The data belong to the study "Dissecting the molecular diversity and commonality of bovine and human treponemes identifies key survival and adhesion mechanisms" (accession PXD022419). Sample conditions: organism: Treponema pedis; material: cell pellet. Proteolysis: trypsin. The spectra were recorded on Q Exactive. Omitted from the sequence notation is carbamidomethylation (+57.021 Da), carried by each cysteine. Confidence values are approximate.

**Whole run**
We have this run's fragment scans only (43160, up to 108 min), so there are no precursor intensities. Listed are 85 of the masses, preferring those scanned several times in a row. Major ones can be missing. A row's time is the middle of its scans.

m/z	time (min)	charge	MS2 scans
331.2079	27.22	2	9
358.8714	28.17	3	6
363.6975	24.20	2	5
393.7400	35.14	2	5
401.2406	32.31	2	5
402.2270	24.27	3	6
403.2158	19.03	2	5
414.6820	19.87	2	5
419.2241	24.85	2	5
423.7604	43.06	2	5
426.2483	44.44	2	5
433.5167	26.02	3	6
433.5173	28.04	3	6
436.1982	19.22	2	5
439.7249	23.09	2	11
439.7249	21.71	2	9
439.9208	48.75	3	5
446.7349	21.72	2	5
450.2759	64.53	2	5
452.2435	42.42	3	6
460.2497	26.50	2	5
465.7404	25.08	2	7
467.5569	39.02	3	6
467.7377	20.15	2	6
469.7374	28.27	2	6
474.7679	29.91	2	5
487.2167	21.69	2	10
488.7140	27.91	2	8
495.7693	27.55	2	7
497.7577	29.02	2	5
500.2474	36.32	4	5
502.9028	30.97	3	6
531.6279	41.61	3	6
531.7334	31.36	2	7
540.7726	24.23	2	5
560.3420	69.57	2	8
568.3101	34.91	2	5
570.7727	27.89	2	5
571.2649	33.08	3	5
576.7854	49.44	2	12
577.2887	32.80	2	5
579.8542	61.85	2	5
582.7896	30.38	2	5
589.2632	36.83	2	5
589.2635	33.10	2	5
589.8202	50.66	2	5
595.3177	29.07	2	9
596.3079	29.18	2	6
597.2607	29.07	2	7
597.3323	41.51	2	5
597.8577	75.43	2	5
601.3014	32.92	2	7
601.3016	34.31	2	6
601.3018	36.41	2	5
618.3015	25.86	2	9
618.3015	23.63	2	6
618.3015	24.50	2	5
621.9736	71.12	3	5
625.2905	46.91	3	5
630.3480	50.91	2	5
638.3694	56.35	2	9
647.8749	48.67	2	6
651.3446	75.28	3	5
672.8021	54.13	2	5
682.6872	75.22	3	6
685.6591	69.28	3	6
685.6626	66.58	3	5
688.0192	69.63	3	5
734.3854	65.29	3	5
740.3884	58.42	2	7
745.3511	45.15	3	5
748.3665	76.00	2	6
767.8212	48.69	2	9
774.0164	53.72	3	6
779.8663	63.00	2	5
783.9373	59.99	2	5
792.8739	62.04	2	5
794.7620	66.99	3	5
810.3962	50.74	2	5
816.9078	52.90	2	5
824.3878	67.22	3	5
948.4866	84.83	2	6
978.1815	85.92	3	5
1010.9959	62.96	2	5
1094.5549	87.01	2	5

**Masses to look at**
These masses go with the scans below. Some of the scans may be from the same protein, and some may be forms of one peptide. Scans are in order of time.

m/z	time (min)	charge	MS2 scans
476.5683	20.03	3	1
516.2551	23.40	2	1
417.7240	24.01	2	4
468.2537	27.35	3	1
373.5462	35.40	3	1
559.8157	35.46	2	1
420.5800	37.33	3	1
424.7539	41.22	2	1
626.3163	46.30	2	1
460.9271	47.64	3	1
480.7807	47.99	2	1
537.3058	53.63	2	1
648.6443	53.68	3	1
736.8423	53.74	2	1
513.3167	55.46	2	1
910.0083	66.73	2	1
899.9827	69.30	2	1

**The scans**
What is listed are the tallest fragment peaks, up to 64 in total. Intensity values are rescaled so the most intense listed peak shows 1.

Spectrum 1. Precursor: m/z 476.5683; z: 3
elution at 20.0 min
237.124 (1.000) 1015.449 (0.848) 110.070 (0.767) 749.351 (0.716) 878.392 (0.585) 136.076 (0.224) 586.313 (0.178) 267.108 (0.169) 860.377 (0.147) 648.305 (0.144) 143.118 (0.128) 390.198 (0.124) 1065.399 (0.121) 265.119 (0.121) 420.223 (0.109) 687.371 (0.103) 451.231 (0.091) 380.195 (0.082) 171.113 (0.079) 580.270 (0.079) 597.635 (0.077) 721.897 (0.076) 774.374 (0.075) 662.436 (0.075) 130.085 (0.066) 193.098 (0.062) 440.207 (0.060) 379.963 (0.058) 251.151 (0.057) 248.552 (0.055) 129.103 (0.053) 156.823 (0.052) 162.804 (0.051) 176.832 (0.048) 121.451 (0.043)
Top candidate: VAEIHETGGNTGSR (confidence 0.90)
Source protein: phenylalanine--tRNA ligase (pheS, S5ZYM0, Treponema pedis)
Labelled peaks: 420.223 (y4), 648.305 (y7), 749.351 (y8), 878.392 (y9), 1015.449 (y10), 171.113 (b2), 860.377 (y9-18), 143.118 (a2), 251.151 (int(IH)), 267.108 (int(HE)), 451.231 (int(AEIH)), 110.070 (immonium H)

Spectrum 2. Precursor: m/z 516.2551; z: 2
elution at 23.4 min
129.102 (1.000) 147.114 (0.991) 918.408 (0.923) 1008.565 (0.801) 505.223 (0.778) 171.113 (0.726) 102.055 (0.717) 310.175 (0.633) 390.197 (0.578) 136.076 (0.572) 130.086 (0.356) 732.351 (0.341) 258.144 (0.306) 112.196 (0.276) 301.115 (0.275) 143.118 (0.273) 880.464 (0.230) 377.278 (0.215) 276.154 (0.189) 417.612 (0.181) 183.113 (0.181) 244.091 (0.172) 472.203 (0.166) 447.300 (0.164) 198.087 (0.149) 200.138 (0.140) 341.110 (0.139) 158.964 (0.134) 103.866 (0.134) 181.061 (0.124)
Top candidate: LGENLDNEK (confidence 0.99)
Source protein: phenylalanine--tRNA ligase (pheS, S5ZYM0, Treponema pedis)
Labelled peaks: 147.114 (y1), 276.154 (y2), 390.197 (y3), 505.223 (y4), 732.351 (y6), 918.408 (y8), 171.113 (b2), 129.102 (y1-18), 130.086 (y1-17), 258.144 (y2-18), 143.118 (a2), 244.091 (int(EN)), 301.115 (int(GEN)), 472.203 (int(ENLD)), 102.055 (immonium E)

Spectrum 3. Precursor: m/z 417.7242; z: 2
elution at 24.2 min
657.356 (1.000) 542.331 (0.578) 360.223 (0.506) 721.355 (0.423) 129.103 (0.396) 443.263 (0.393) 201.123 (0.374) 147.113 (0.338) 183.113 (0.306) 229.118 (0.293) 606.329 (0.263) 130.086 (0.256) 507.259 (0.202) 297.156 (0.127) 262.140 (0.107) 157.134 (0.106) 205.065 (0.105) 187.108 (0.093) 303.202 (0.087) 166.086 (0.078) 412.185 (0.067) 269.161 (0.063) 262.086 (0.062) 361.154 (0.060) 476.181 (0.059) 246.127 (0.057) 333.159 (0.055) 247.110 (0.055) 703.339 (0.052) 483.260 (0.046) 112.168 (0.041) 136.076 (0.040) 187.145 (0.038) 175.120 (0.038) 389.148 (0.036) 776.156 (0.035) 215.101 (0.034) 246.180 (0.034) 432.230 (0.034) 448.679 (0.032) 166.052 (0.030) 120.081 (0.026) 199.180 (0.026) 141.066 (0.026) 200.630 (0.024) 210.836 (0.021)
Top candidate: IDCSLVK (confidence 0.99)
Source protein: Lipoprotein (FUT82_07420, A0A0B7H077, Treponema phagedenis)
Labelled peaks: 147.113 (y1), 246.180 (y2), 606.329 (y5), 721.355 (y6), 229.118 (b2), 389.148 (b3), 476.181 (b4), 129.103 (y1-18), 130.086 (y1-17), 703.339 (y6-18), 201.123 (a2), 361.154 (a3)

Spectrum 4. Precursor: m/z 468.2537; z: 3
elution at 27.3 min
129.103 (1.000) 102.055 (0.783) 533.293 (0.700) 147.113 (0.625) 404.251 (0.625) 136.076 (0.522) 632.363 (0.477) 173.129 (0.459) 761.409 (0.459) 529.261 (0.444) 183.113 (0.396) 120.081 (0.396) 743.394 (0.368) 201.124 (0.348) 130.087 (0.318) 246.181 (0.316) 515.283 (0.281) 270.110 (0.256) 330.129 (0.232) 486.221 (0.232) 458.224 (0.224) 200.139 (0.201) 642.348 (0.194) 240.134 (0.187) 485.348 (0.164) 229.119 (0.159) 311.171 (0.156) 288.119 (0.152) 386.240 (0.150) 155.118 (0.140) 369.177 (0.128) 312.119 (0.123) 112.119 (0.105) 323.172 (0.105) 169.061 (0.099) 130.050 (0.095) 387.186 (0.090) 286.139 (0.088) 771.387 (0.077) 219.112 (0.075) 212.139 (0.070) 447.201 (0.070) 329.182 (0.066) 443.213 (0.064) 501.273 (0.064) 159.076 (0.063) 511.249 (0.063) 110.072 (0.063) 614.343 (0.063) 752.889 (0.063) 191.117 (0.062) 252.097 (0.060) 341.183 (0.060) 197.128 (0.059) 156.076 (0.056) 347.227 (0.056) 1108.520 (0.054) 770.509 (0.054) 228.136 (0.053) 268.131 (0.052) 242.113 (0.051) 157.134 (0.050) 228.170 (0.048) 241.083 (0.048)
Top candidate: AKEEAIEVEGTVK (confidence 0.99)
Source protein: Translation initiation factor IF-1 (infA, S6A1H0, Treponema pedis)
Labelled peaks: 147.113 (y1), 246.181 (y2), 347.227 (y3), 404.251 (y4), 533.293 (y5), 632.363 (y6), 761.409 (y7), 200.139 (b2), 329.182 (b3), 458.224 (b4), 529.261 (b5), 642.348 (b6), 771.387 (b7), 129.103 (y1-18), 130.087 (y1-17), 228.170 (y2-18), 386.240 (y4-18), 515.283 (y5-18), 743.394 (y7-18), 183.113 (b2-17), 311.171 (b3-18), 511.249 (b5-18), 159.076 (int(GT)), 173.129 (int(TV-28)), 201.124 (int(TV)), 229.119 (int(EV)), 268.131 (int(VEG-18)), 270.110 (int(EGT-18)), 286.139 (int(VEG)), 288.119 (int(EGT)), 312.119 (int(EEA-18)), 330.129 (int(EEA)), 369.177 (int(KEE-18)), 387.186 (int(KEE)), 443.213 (int(EEAI)), 102.055 (immonium E)

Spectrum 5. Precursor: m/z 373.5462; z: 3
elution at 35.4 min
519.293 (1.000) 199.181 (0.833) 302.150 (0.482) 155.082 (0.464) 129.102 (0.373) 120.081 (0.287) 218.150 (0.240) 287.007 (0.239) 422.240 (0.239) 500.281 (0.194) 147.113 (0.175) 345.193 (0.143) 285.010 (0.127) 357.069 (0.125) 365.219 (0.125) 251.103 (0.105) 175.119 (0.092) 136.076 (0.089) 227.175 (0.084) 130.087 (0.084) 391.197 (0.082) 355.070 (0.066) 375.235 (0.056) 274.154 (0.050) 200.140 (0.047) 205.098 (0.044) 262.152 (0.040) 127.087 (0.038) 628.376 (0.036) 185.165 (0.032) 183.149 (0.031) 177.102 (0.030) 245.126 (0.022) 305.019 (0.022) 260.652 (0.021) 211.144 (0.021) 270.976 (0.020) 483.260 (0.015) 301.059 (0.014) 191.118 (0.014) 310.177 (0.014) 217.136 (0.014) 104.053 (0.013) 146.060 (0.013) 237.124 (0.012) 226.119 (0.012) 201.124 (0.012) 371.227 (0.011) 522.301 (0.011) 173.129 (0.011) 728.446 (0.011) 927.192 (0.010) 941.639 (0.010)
Top candidate: KIEEPFLSR (confidence 0.90)
Source protein: phenylalanine--tRNA ligase (pheS, S5ZYM0, Treponema pedis)
Labelled peaks: 175.119 (y1), 262.152 (y2), 375.235 (y3), 522.301 (y4), 310.177 (y5^2), 371.227 (b3), 500.281 (b4), 245.126 (y2-17), 120.081 (immonium F)

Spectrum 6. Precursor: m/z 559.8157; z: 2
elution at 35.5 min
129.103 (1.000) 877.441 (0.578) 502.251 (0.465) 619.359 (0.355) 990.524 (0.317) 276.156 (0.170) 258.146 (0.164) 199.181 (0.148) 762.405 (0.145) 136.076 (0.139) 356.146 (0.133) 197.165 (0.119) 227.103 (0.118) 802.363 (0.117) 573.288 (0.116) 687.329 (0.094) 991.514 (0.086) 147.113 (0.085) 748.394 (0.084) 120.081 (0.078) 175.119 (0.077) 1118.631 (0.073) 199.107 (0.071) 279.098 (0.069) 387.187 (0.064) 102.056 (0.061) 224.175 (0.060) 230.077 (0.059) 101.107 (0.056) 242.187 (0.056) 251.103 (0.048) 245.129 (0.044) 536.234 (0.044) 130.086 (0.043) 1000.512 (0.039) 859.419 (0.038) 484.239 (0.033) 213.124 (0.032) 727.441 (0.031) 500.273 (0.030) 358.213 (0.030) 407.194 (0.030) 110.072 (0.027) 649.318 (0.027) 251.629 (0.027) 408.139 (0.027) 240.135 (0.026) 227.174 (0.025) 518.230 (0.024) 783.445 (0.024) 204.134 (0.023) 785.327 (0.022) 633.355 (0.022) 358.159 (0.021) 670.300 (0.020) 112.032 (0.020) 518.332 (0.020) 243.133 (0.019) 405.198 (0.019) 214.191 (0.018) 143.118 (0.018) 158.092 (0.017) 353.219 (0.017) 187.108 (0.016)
Top candidate: KIEEPFLSR (confidence 0.99)
Source protein: phenylalanine--tRNA ligase (pheS, S5ZYM0, Treponema pedis)
Labelled peaks: 175.119 (y1), 619.359 (y5), 748.394 (y6), 877.441 (y7), 990.524 (y8), 242.187 (b2), 500.273 (b4), 158.092 (y1-17), 358.213 (y3-17), 224.175 (b2-18), 353.219 (b3-18), 101.107 (a1), 214.191 (a2), 356.146 (int(EEP)), 102.056 (immonium E), 120.081 (immonium F)

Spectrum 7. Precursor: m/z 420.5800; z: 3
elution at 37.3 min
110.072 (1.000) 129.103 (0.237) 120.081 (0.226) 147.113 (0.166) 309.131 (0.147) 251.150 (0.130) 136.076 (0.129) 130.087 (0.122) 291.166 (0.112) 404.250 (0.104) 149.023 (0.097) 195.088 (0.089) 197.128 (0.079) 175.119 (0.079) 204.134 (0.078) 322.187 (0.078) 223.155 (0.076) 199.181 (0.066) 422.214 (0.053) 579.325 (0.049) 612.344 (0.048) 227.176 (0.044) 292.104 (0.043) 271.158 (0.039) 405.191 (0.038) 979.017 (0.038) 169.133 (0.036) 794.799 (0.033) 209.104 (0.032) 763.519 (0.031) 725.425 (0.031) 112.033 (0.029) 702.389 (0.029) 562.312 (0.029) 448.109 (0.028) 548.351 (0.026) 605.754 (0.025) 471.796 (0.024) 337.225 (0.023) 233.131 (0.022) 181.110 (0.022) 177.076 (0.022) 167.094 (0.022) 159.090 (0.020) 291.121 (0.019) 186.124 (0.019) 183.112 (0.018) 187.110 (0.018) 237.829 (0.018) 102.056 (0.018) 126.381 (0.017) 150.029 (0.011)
Top candidate: NGHIILAHLSGK (confidence 0.99)
Source protein: Translation initiation factor IF-1 (infA, S6A1H0, Treponema pedis)
Labelled peaks: 147.113 (y1), 204.134 (y2), 291.166 (y3), 404.250 (y4), 271.158 (y5^2), 612.344 (y6), 725.425 (y7), 309.131 (b3), 422.214 (b4), 129.103 (y1-18), 130.087 (y1-17), 186.124 (y2-18), 187.110 (y2-17), 291.121 (b3-18), 292.104 (b3-17), 405.191 (b4-17), 702.389 (b7-17), 167.094 (int(GH-28)), 181.110 (int(AH-28)), 195.088 (int(GH)), 199.181 (int(II-28)), 209.104 (int(AH)), 223.155 (int(HI-28)), 227.176 (int(II)), 251.150 (int(HI)), 322.187 (int(LAH)), 110.072 (immonium H)

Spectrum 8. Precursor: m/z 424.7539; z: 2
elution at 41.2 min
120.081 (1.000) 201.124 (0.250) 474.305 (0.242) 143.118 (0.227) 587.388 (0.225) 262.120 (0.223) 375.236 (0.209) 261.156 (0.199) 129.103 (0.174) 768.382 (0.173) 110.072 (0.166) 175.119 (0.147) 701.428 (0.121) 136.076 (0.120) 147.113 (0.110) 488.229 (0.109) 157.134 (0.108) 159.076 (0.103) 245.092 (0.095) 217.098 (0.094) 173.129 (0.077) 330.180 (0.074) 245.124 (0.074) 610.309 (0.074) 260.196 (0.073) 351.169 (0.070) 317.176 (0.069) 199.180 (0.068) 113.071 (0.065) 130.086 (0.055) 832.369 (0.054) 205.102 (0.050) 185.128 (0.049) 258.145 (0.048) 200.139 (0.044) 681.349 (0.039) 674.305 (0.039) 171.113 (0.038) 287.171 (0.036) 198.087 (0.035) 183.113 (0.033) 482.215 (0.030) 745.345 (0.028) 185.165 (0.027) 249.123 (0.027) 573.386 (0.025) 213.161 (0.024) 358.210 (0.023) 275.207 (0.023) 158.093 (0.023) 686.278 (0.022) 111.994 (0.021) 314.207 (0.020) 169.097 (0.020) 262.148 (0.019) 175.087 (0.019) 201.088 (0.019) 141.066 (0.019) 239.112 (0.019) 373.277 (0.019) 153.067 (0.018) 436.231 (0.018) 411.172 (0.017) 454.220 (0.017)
Top candidate: FNIVLSR (confidence 0.85); else FNLVLSR (confidence 0.10)
Leucine and isoleucine cannot be told apart here.
Source protein: Dihydrofolate reductase (TPE_1666, S6A0F0, Treponema pedis)
Labelled peaks (first sequence): 175.119 (y1), 262.148 (y2), 375.236 (y3), 474.305 (y4), 587.388 (y5), 701.428 (y6), 262.120 (b2), 158.093 (y1-17), 245.124 (y2-17), 358.210 (y3-17), 245.092 (b2-17), 173.129 (int(LS-28)), 183.113 (int(LS-18)), 185.165 (int(IV-28)), 201.124 (int(LS)), 213.161 (int(IV)), 120.081 (immonium F)
Looks chimeric with: ASGILSAWHM[+15.9949]GK, 3+, precursor 425.22. Ions: 147.113 (y1), 159.076 (b2), 351.169 (y3), 488.229 (y4), 674.305 (y5), 745.345 (y6)

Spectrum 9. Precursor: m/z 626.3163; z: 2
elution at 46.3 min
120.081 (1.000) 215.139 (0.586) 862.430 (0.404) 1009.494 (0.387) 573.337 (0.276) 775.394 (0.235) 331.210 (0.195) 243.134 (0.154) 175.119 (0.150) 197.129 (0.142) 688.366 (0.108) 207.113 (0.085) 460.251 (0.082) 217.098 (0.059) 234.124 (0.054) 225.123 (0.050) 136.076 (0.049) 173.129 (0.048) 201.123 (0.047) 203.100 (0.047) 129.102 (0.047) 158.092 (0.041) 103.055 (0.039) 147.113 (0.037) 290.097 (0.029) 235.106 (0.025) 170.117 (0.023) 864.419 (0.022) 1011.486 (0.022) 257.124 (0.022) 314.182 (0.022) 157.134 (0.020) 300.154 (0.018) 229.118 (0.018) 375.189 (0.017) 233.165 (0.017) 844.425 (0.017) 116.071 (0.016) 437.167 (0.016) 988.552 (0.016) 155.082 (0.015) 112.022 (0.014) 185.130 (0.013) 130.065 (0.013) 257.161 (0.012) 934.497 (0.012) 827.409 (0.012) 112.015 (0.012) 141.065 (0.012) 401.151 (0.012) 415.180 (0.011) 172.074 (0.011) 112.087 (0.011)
Top candidate: ELFSSDIEGVR (confidence 0.99)
Source protein: phenylalanine--tRNA ligase (pheS, S5ZYM0, Treponema pedis)
Labelled peaks: 175.119 (y1), 331.210 (y3), 460.251 (y4), 573.337 (y5), 688.366 (y6), 775.394 (y7), 862.430 (y8), 1009.494 (y9), 243.134 (b2), 158.092 (y1-17), 257.161 (y2-17), 314.182 (y3-17), 844.425 (y8-18), 225.123 (b2-18), 215.139 (a2), 201.123 (int(DI-28)), 207.113 (int(FS-28)), 217.098 (int(FS-18)), 229.118 (int(DI)), 235.106 (int(FS)), 290.097 (int(SSD)), 300.154 (int(IEG)), 415.180 (int(DIEG)), 437.167 (int(FSSD)), 112.087 (immonium R-17), 120.081 (immonium F)

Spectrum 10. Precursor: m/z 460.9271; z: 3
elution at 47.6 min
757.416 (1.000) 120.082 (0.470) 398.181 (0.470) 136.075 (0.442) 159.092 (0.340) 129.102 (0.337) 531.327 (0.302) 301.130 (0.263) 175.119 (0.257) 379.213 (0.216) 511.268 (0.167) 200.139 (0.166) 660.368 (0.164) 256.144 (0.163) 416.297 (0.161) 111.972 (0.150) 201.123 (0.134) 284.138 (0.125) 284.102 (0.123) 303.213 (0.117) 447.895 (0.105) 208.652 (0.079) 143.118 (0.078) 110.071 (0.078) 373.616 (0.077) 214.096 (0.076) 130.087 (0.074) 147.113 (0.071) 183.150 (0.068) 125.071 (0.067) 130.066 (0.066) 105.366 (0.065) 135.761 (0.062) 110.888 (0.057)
Top candidate: LPWNIPEDLKR (confidence 0.99)
Source protein: Dihydrofolate reductase (TPE_1666, S6A0F0, Treponema pedis)
Labelled peaks: 175.119 (y1), 303.213 (y2), 416.297 (y3), 208.652 (y3^2), 531.327 (y4), 660.368 (y5), 757.416 (y6), 379.213 (y6^2), 511.268 (b4), 200.139 (y3-17^2), 183.150 (a2), 256.144 (int(PW-28)), 284.138 (int(PW)), 301.130 (int(WN)), 398.181 (int(PWN)), 159.092 (immonium W)

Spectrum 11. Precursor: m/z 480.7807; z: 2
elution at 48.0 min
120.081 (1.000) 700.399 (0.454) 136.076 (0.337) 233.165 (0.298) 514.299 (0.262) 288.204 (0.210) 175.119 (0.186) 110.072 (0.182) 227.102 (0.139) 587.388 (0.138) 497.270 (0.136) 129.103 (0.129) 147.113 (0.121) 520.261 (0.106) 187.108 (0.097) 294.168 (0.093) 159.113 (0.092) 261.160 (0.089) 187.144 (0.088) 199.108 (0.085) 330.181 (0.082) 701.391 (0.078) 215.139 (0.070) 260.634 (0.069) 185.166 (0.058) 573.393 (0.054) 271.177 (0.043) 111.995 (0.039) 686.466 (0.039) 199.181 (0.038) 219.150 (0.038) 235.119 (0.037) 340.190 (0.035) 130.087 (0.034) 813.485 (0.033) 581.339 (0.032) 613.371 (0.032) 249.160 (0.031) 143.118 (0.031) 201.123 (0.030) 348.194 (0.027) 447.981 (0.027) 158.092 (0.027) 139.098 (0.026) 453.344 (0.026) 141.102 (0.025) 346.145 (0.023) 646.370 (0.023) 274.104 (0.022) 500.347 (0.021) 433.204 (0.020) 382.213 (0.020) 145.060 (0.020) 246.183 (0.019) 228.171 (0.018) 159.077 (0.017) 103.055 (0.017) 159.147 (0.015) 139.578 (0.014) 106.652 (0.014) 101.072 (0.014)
Top candidate: FLSVPELR (confidence 0.99)
Source protein: Orotate phosphoribosyltransferase (pyrE, S5ZPT2, Treponema pedis)
Labelled peaks: 175.119 (y1), 288.204 (y2), 514.299 (y4), 613.371 (y5), 700.399 (y6), 813.485 (y7), 261.160 (b2), 348.194 (b3), 158.092 (y1-17), 271.177 (y2-17), 497.270 (y4-17), 330.181 (b3-18), 233.165 (a2), 159.113 (int(SV-28)), 187.108 (int(SV)), 199.108 (int(PE-28)), 201.123 (int(LS)), 227.102 (int(PE)), 340.190 (int(PEL)), 120.081 (immonium F)

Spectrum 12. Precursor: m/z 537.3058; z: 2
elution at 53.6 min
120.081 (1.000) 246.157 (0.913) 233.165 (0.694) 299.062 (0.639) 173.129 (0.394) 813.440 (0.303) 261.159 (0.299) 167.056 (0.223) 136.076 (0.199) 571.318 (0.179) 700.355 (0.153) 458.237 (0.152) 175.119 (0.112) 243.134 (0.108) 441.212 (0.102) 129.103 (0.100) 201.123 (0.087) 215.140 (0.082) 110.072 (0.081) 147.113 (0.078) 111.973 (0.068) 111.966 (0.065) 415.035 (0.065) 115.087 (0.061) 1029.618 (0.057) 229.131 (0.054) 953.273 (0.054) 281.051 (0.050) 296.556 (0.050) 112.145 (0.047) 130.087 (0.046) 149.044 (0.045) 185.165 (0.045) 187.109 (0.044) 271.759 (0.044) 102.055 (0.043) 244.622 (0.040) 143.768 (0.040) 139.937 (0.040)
Top candidate: LFLEIPDAR (confidence 0.99)
Source protein: TPR domain-containing protein (ispG, S6A4S4, Treponema pedis)
Labelled peaks: 175.119 (y1), 246.157 (y2), 458.237 (y4), 571.318 (y5), 700.355 (y6), 813.440 (y7), 261.159 (b2), 229.131 (y2-17), 441.212 (y4-17), 233.165 (a2), 215.140 (int(LE-28)), 243.134 (int(LE)), 102.055 (immonium E), 120.081 (immonium F)

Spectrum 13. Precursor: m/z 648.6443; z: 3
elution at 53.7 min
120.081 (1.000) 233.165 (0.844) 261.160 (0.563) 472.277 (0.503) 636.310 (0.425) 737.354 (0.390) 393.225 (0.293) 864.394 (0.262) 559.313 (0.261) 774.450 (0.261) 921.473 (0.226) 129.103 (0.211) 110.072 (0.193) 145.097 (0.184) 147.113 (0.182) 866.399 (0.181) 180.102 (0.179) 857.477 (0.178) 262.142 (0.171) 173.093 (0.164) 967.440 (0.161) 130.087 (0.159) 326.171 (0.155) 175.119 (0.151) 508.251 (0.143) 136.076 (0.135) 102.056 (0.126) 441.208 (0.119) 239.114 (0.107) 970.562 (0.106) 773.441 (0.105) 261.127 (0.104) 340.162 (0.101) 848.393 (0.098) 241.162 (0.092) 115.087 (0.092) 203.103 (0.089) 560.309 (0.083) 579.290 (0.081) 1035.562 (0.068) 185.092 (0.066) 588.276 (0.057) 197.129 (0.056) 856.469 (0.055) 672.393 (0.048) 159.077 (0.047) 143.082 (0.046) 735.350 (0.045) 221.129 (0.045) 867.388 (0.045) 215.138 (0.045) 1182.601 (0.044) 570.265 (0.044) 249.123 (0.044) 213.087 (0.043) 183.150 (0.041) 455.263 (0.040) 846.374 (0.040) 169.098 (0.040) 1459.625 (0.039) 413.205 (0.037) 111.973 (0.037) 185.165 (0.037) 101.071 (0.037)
Top candidate: TTHTFFELTETGADFAR (confidence 0.99)
Source protein: phenylalanine--tRNA ligase (pheS, S5ZYM0, Treponema pedis)
Labelled peaks: 175.119 (y1), 393.225 (y3), 508.251 (y4), 579.290 (y5), 636.310 (y6), 737.354 (y7), 866.399 (y8), 967.440 (y9), 203.103 (b2), 340.162 (b3), 441.208 (b4), 588.276 (b5), 735.350 (b6), 864.394 (b7), 848.393 (y8-18), 185.092 (b2-18), 570.265 (b5-18), 846.374 (b7-18), 102.056 (immonium E), 110.072 (immonium H), 120.081 (immonium F)
Looks chimeric with: IFIM[+15.9949]TLSPIDK, 2+, precursor 647.36. Ions: 147.113 (y1), 261.160 (b2), 262.142 (y2), 472.277 (y4), 559.313 (y5), 672.393 (y6), 773.441 (y7)

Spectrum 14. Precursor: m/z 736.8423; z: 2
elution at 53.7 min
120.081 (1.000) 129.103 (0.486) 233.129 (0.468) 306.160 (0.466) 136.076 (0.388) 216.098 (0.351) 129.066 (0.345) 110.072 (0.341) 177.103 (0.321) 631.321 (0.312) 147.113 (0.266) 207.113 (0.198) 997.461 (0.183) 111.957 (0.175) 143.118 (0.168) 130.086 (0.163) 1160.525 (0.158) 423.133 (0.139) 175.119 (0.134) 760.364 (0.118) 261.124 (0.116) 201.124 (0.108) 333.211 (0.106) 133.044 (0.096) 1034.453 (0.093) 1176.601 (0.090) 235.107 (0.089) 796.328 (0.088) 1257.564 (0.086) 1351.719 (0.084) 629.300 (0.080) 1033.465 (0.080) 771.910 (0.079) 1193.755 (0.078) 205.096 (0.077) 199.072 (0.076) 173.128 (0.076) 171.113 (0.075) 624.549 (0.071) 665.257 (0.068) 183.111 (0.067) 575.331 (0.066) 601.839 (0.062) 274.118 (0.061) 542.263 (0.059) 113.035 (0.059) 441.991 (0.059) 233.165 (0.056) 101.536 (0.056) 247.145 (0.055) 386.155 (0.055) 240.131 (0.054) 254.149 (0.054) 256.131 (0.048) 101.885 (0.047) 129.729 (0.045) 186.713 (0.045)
Top candidate: TNPYCDFLESVK (confidence 0.99)
Source protein: phenylalanine--tRNA ligase (pheS, S5ZYM0, Treponema pedis)
Labelled peaks: 147.113 (y1), 333.211 (y3), 575.331 (y5), 997.461 (y8), 1160.525 (y9), 1257.564 (y10), 629.300 (y10^2), 216.098 (b2), 129.103 (y1-18), 130.086 (y1-17), 199.072 (b2-17), 423.133 (int(CDF)), 796.328 (int(PYCDFL)), 120.081 (immonium F), 133.044 (immonium C(cam)), 136.076 (immonium Y)

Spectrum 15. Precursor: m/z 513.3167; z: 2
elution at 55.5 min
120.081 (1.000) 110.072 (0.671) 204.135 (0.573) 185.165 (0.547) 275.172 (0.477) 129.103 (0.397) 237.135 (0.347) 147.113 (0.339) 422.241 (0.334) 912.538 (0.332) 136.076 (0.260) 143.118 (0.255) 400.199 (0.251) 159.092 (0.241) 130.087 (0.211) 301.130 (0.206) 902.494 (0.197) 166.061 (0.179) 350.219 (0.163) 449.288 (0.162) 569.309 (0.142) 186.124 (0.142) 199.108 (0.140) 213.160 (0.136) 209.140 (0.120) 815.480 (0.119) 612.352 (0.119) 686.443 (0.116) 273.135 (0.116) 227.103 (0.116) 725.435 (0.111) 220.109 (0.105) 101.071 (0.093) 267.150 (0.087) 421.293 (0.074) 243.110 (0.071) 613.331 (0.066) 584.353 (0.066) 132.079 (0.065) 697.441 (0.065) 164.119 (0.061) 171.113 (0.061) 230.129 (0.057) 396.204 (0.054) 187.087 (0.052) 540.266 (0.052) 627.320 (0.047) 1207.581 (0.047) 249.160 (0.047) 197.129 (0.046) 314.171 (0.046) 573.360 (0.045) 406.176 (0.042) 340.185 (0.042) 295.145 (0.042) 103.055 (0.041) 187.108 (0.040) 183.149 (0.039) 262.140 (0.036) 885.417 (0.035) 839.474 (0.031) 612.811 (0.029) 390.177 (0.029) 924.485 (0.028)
Top candidate: LPEIAEILK (confidence 0.90)
Source protein: phenylalanine--tRNA ligase (pheS, S5ZYM0, Treponema pedis)
Labelled peaks: 147.113 (y1), 573.360 (y5), 686.443 (y6), 815.480 (y7), 912.538 (y8), 340.185 (b3), 129.103 (y1-18), 130.087 (y1-17), 183.149 (a2)
Looks chimeric with: VIVHYLNQFFAGK, 3+, precursor 512.62. Ions: 204.135 (y2), 213.160 (b2), 275.172 (y3), 422.241 (y4), 449.288 (b4), 569.309 (y5), 612.352 (b5), 725.435 (b6), 839.474 (b7), 924.485 (y8)

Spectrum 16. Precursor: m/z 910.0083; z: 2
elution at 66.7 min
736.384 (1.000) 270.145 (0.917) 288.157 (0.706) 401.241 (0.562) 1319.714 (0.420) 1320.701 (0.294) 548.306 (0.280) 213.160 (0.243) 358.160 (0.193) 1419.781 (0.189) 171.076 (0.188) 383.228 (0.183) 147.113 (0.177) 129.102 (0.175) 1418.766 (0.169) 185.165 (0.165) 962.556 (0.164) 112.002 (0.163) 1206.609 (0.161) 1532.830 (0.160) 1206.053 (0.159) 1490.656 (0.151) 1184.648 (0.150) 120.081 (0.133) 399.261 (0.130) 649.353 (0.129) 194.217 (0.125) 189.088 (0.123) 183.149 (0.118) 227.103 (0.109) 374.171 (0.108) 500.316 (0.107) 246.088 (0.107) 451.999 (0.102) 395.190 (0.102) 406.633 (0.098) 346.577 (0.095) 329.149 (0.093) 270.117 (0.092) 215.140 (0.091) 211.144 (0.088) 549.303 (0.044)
Top candidate: TSVLVIEDLISTGGSSIK (confidence 0.99)
Source protein: Orotate phosphoribosyltransferase (pyrE, S5ZPT2, Treponema pedis)
Labelled peaks: 147.113 (y1), 548.306 (y6), 649.353 (y7), 736.384 (y8), 962.556 (y10), 1319.714 (y13), 1418.766 (y14), 189.088 (b2), 288.157 (b3), 401.241 (b4), 500.316 (b5), 129.102 (y1-18), 171.076 (b2-18), 270.145 (b3-18), 383.228 (b4-18), 185.165 (int(VL-28)), 213.160 (int(VL)), 358.160 (int(IED)), 399.261 (int(SVLV)), 1419.781 (y14 iso1)

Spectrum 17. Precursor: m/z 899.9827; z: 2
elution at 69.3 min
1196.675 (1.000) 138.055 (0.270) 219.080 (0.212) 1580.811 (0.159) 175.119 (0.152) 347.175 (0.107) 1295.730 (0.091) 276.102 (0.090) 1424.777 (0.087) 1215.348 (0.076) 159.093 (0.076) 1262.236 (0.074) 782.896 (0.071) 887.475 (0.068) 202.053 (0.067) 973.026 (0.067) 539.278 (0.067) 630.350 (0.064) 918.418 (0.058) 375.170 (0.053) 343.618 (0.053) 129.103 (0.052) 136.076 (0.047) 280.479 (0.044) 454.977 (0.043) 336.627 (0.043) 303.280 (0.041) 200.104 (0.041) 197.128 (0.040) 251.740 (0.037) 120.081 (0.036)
Top candidate: AM[+15.9949]GVEVPVLAWGIGIDR (confidence 0.98)
Source protein: phenylalanine--tRNA ligase (pheS, S5ZYM0, Treponema pedis)
Labelled peaks: 175.119 (y1), 630.350 (y6), 887.475 (y8), 1196.675 (y11), 1424.777 (y13), 219.080 (b2), 276.102 (b3), 375.170 (b4), 347.175 (a4), 197.128 (int(VP)), 159.093 (immonium W)

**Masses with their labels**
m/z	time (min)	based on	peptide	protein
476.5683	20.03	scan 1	VAEIHETGGNTGSR	pheS
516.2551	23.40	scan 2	LGENLDNEK	pheS
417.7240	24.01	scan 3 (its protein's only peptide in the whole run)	IDCSLVK	Lipoprotein (A0A0B7H077) (rests on one peptide)
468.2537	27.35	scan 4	AKEEAIEVEGTVK	infA
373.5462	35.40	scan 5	KIEEPFLSR	pheS
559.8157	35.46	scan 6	KIEEPFLSR	pheS
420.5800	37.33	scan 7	NGHIILAHLSGK	infA
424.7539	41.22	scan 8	FNIVLSR	Dihydrofolate reductase (S6A0F0)
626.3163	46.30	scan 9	ELFSSDIEGVR	pheS
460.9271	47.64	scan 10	LPWNIPEDLKR	Dihydrofolate reductase (S6A0F0)
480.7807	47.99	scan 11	FLSVPELR	pyrE
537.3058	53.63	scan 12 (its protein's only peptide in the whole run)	LFLEIPDAR	ispG (rests on one peptide)
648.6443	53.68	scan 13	TTHTFFELTETGADFAR	pheS
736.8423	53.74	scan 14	TNPYCDFLESVK	pheS
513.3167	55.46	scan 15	LPEIAEILK	pheS
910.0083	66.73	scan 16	TSVLVIEDLISTGGSSIK	pyrE
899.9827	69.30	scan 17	AM[+15.9949]GVEVPVLAWGIGIDR	pheS

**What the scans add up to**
- Scans 1, 2, 5, 6, 9, 13, 14, 15 and 17: 8 peptides of phenylalanine--tRNA ligase (pheS, S5ZYM0, Treponema pedis). These scans cover residues 23-31, 62-78, 98-106, 257-268, 319-341, 473-489 and 502-512 of its 515 residues.
- Scans 4 and 7: 2 peptides of Translation initiation factor IF-1 (infA, S6A1H0, Treponema pedis). These scans cover residues 23-35 and 49-60 of its 93 residues.
- Scans 8 and 10: 2 peptides of Dihydrofolate reductase (TPE_1666, S6A0F0, Treponema pedis). These scans cover residues 20-30 and 58-64 of its 159 residues.
- Scans 11 and 16: 2 peptides of Orotate phosphoribosyltransferase (pyrE, S5ZPT2, Treponema pedis). These scans cover residues 54-61 and 132-149 of its 235 residues.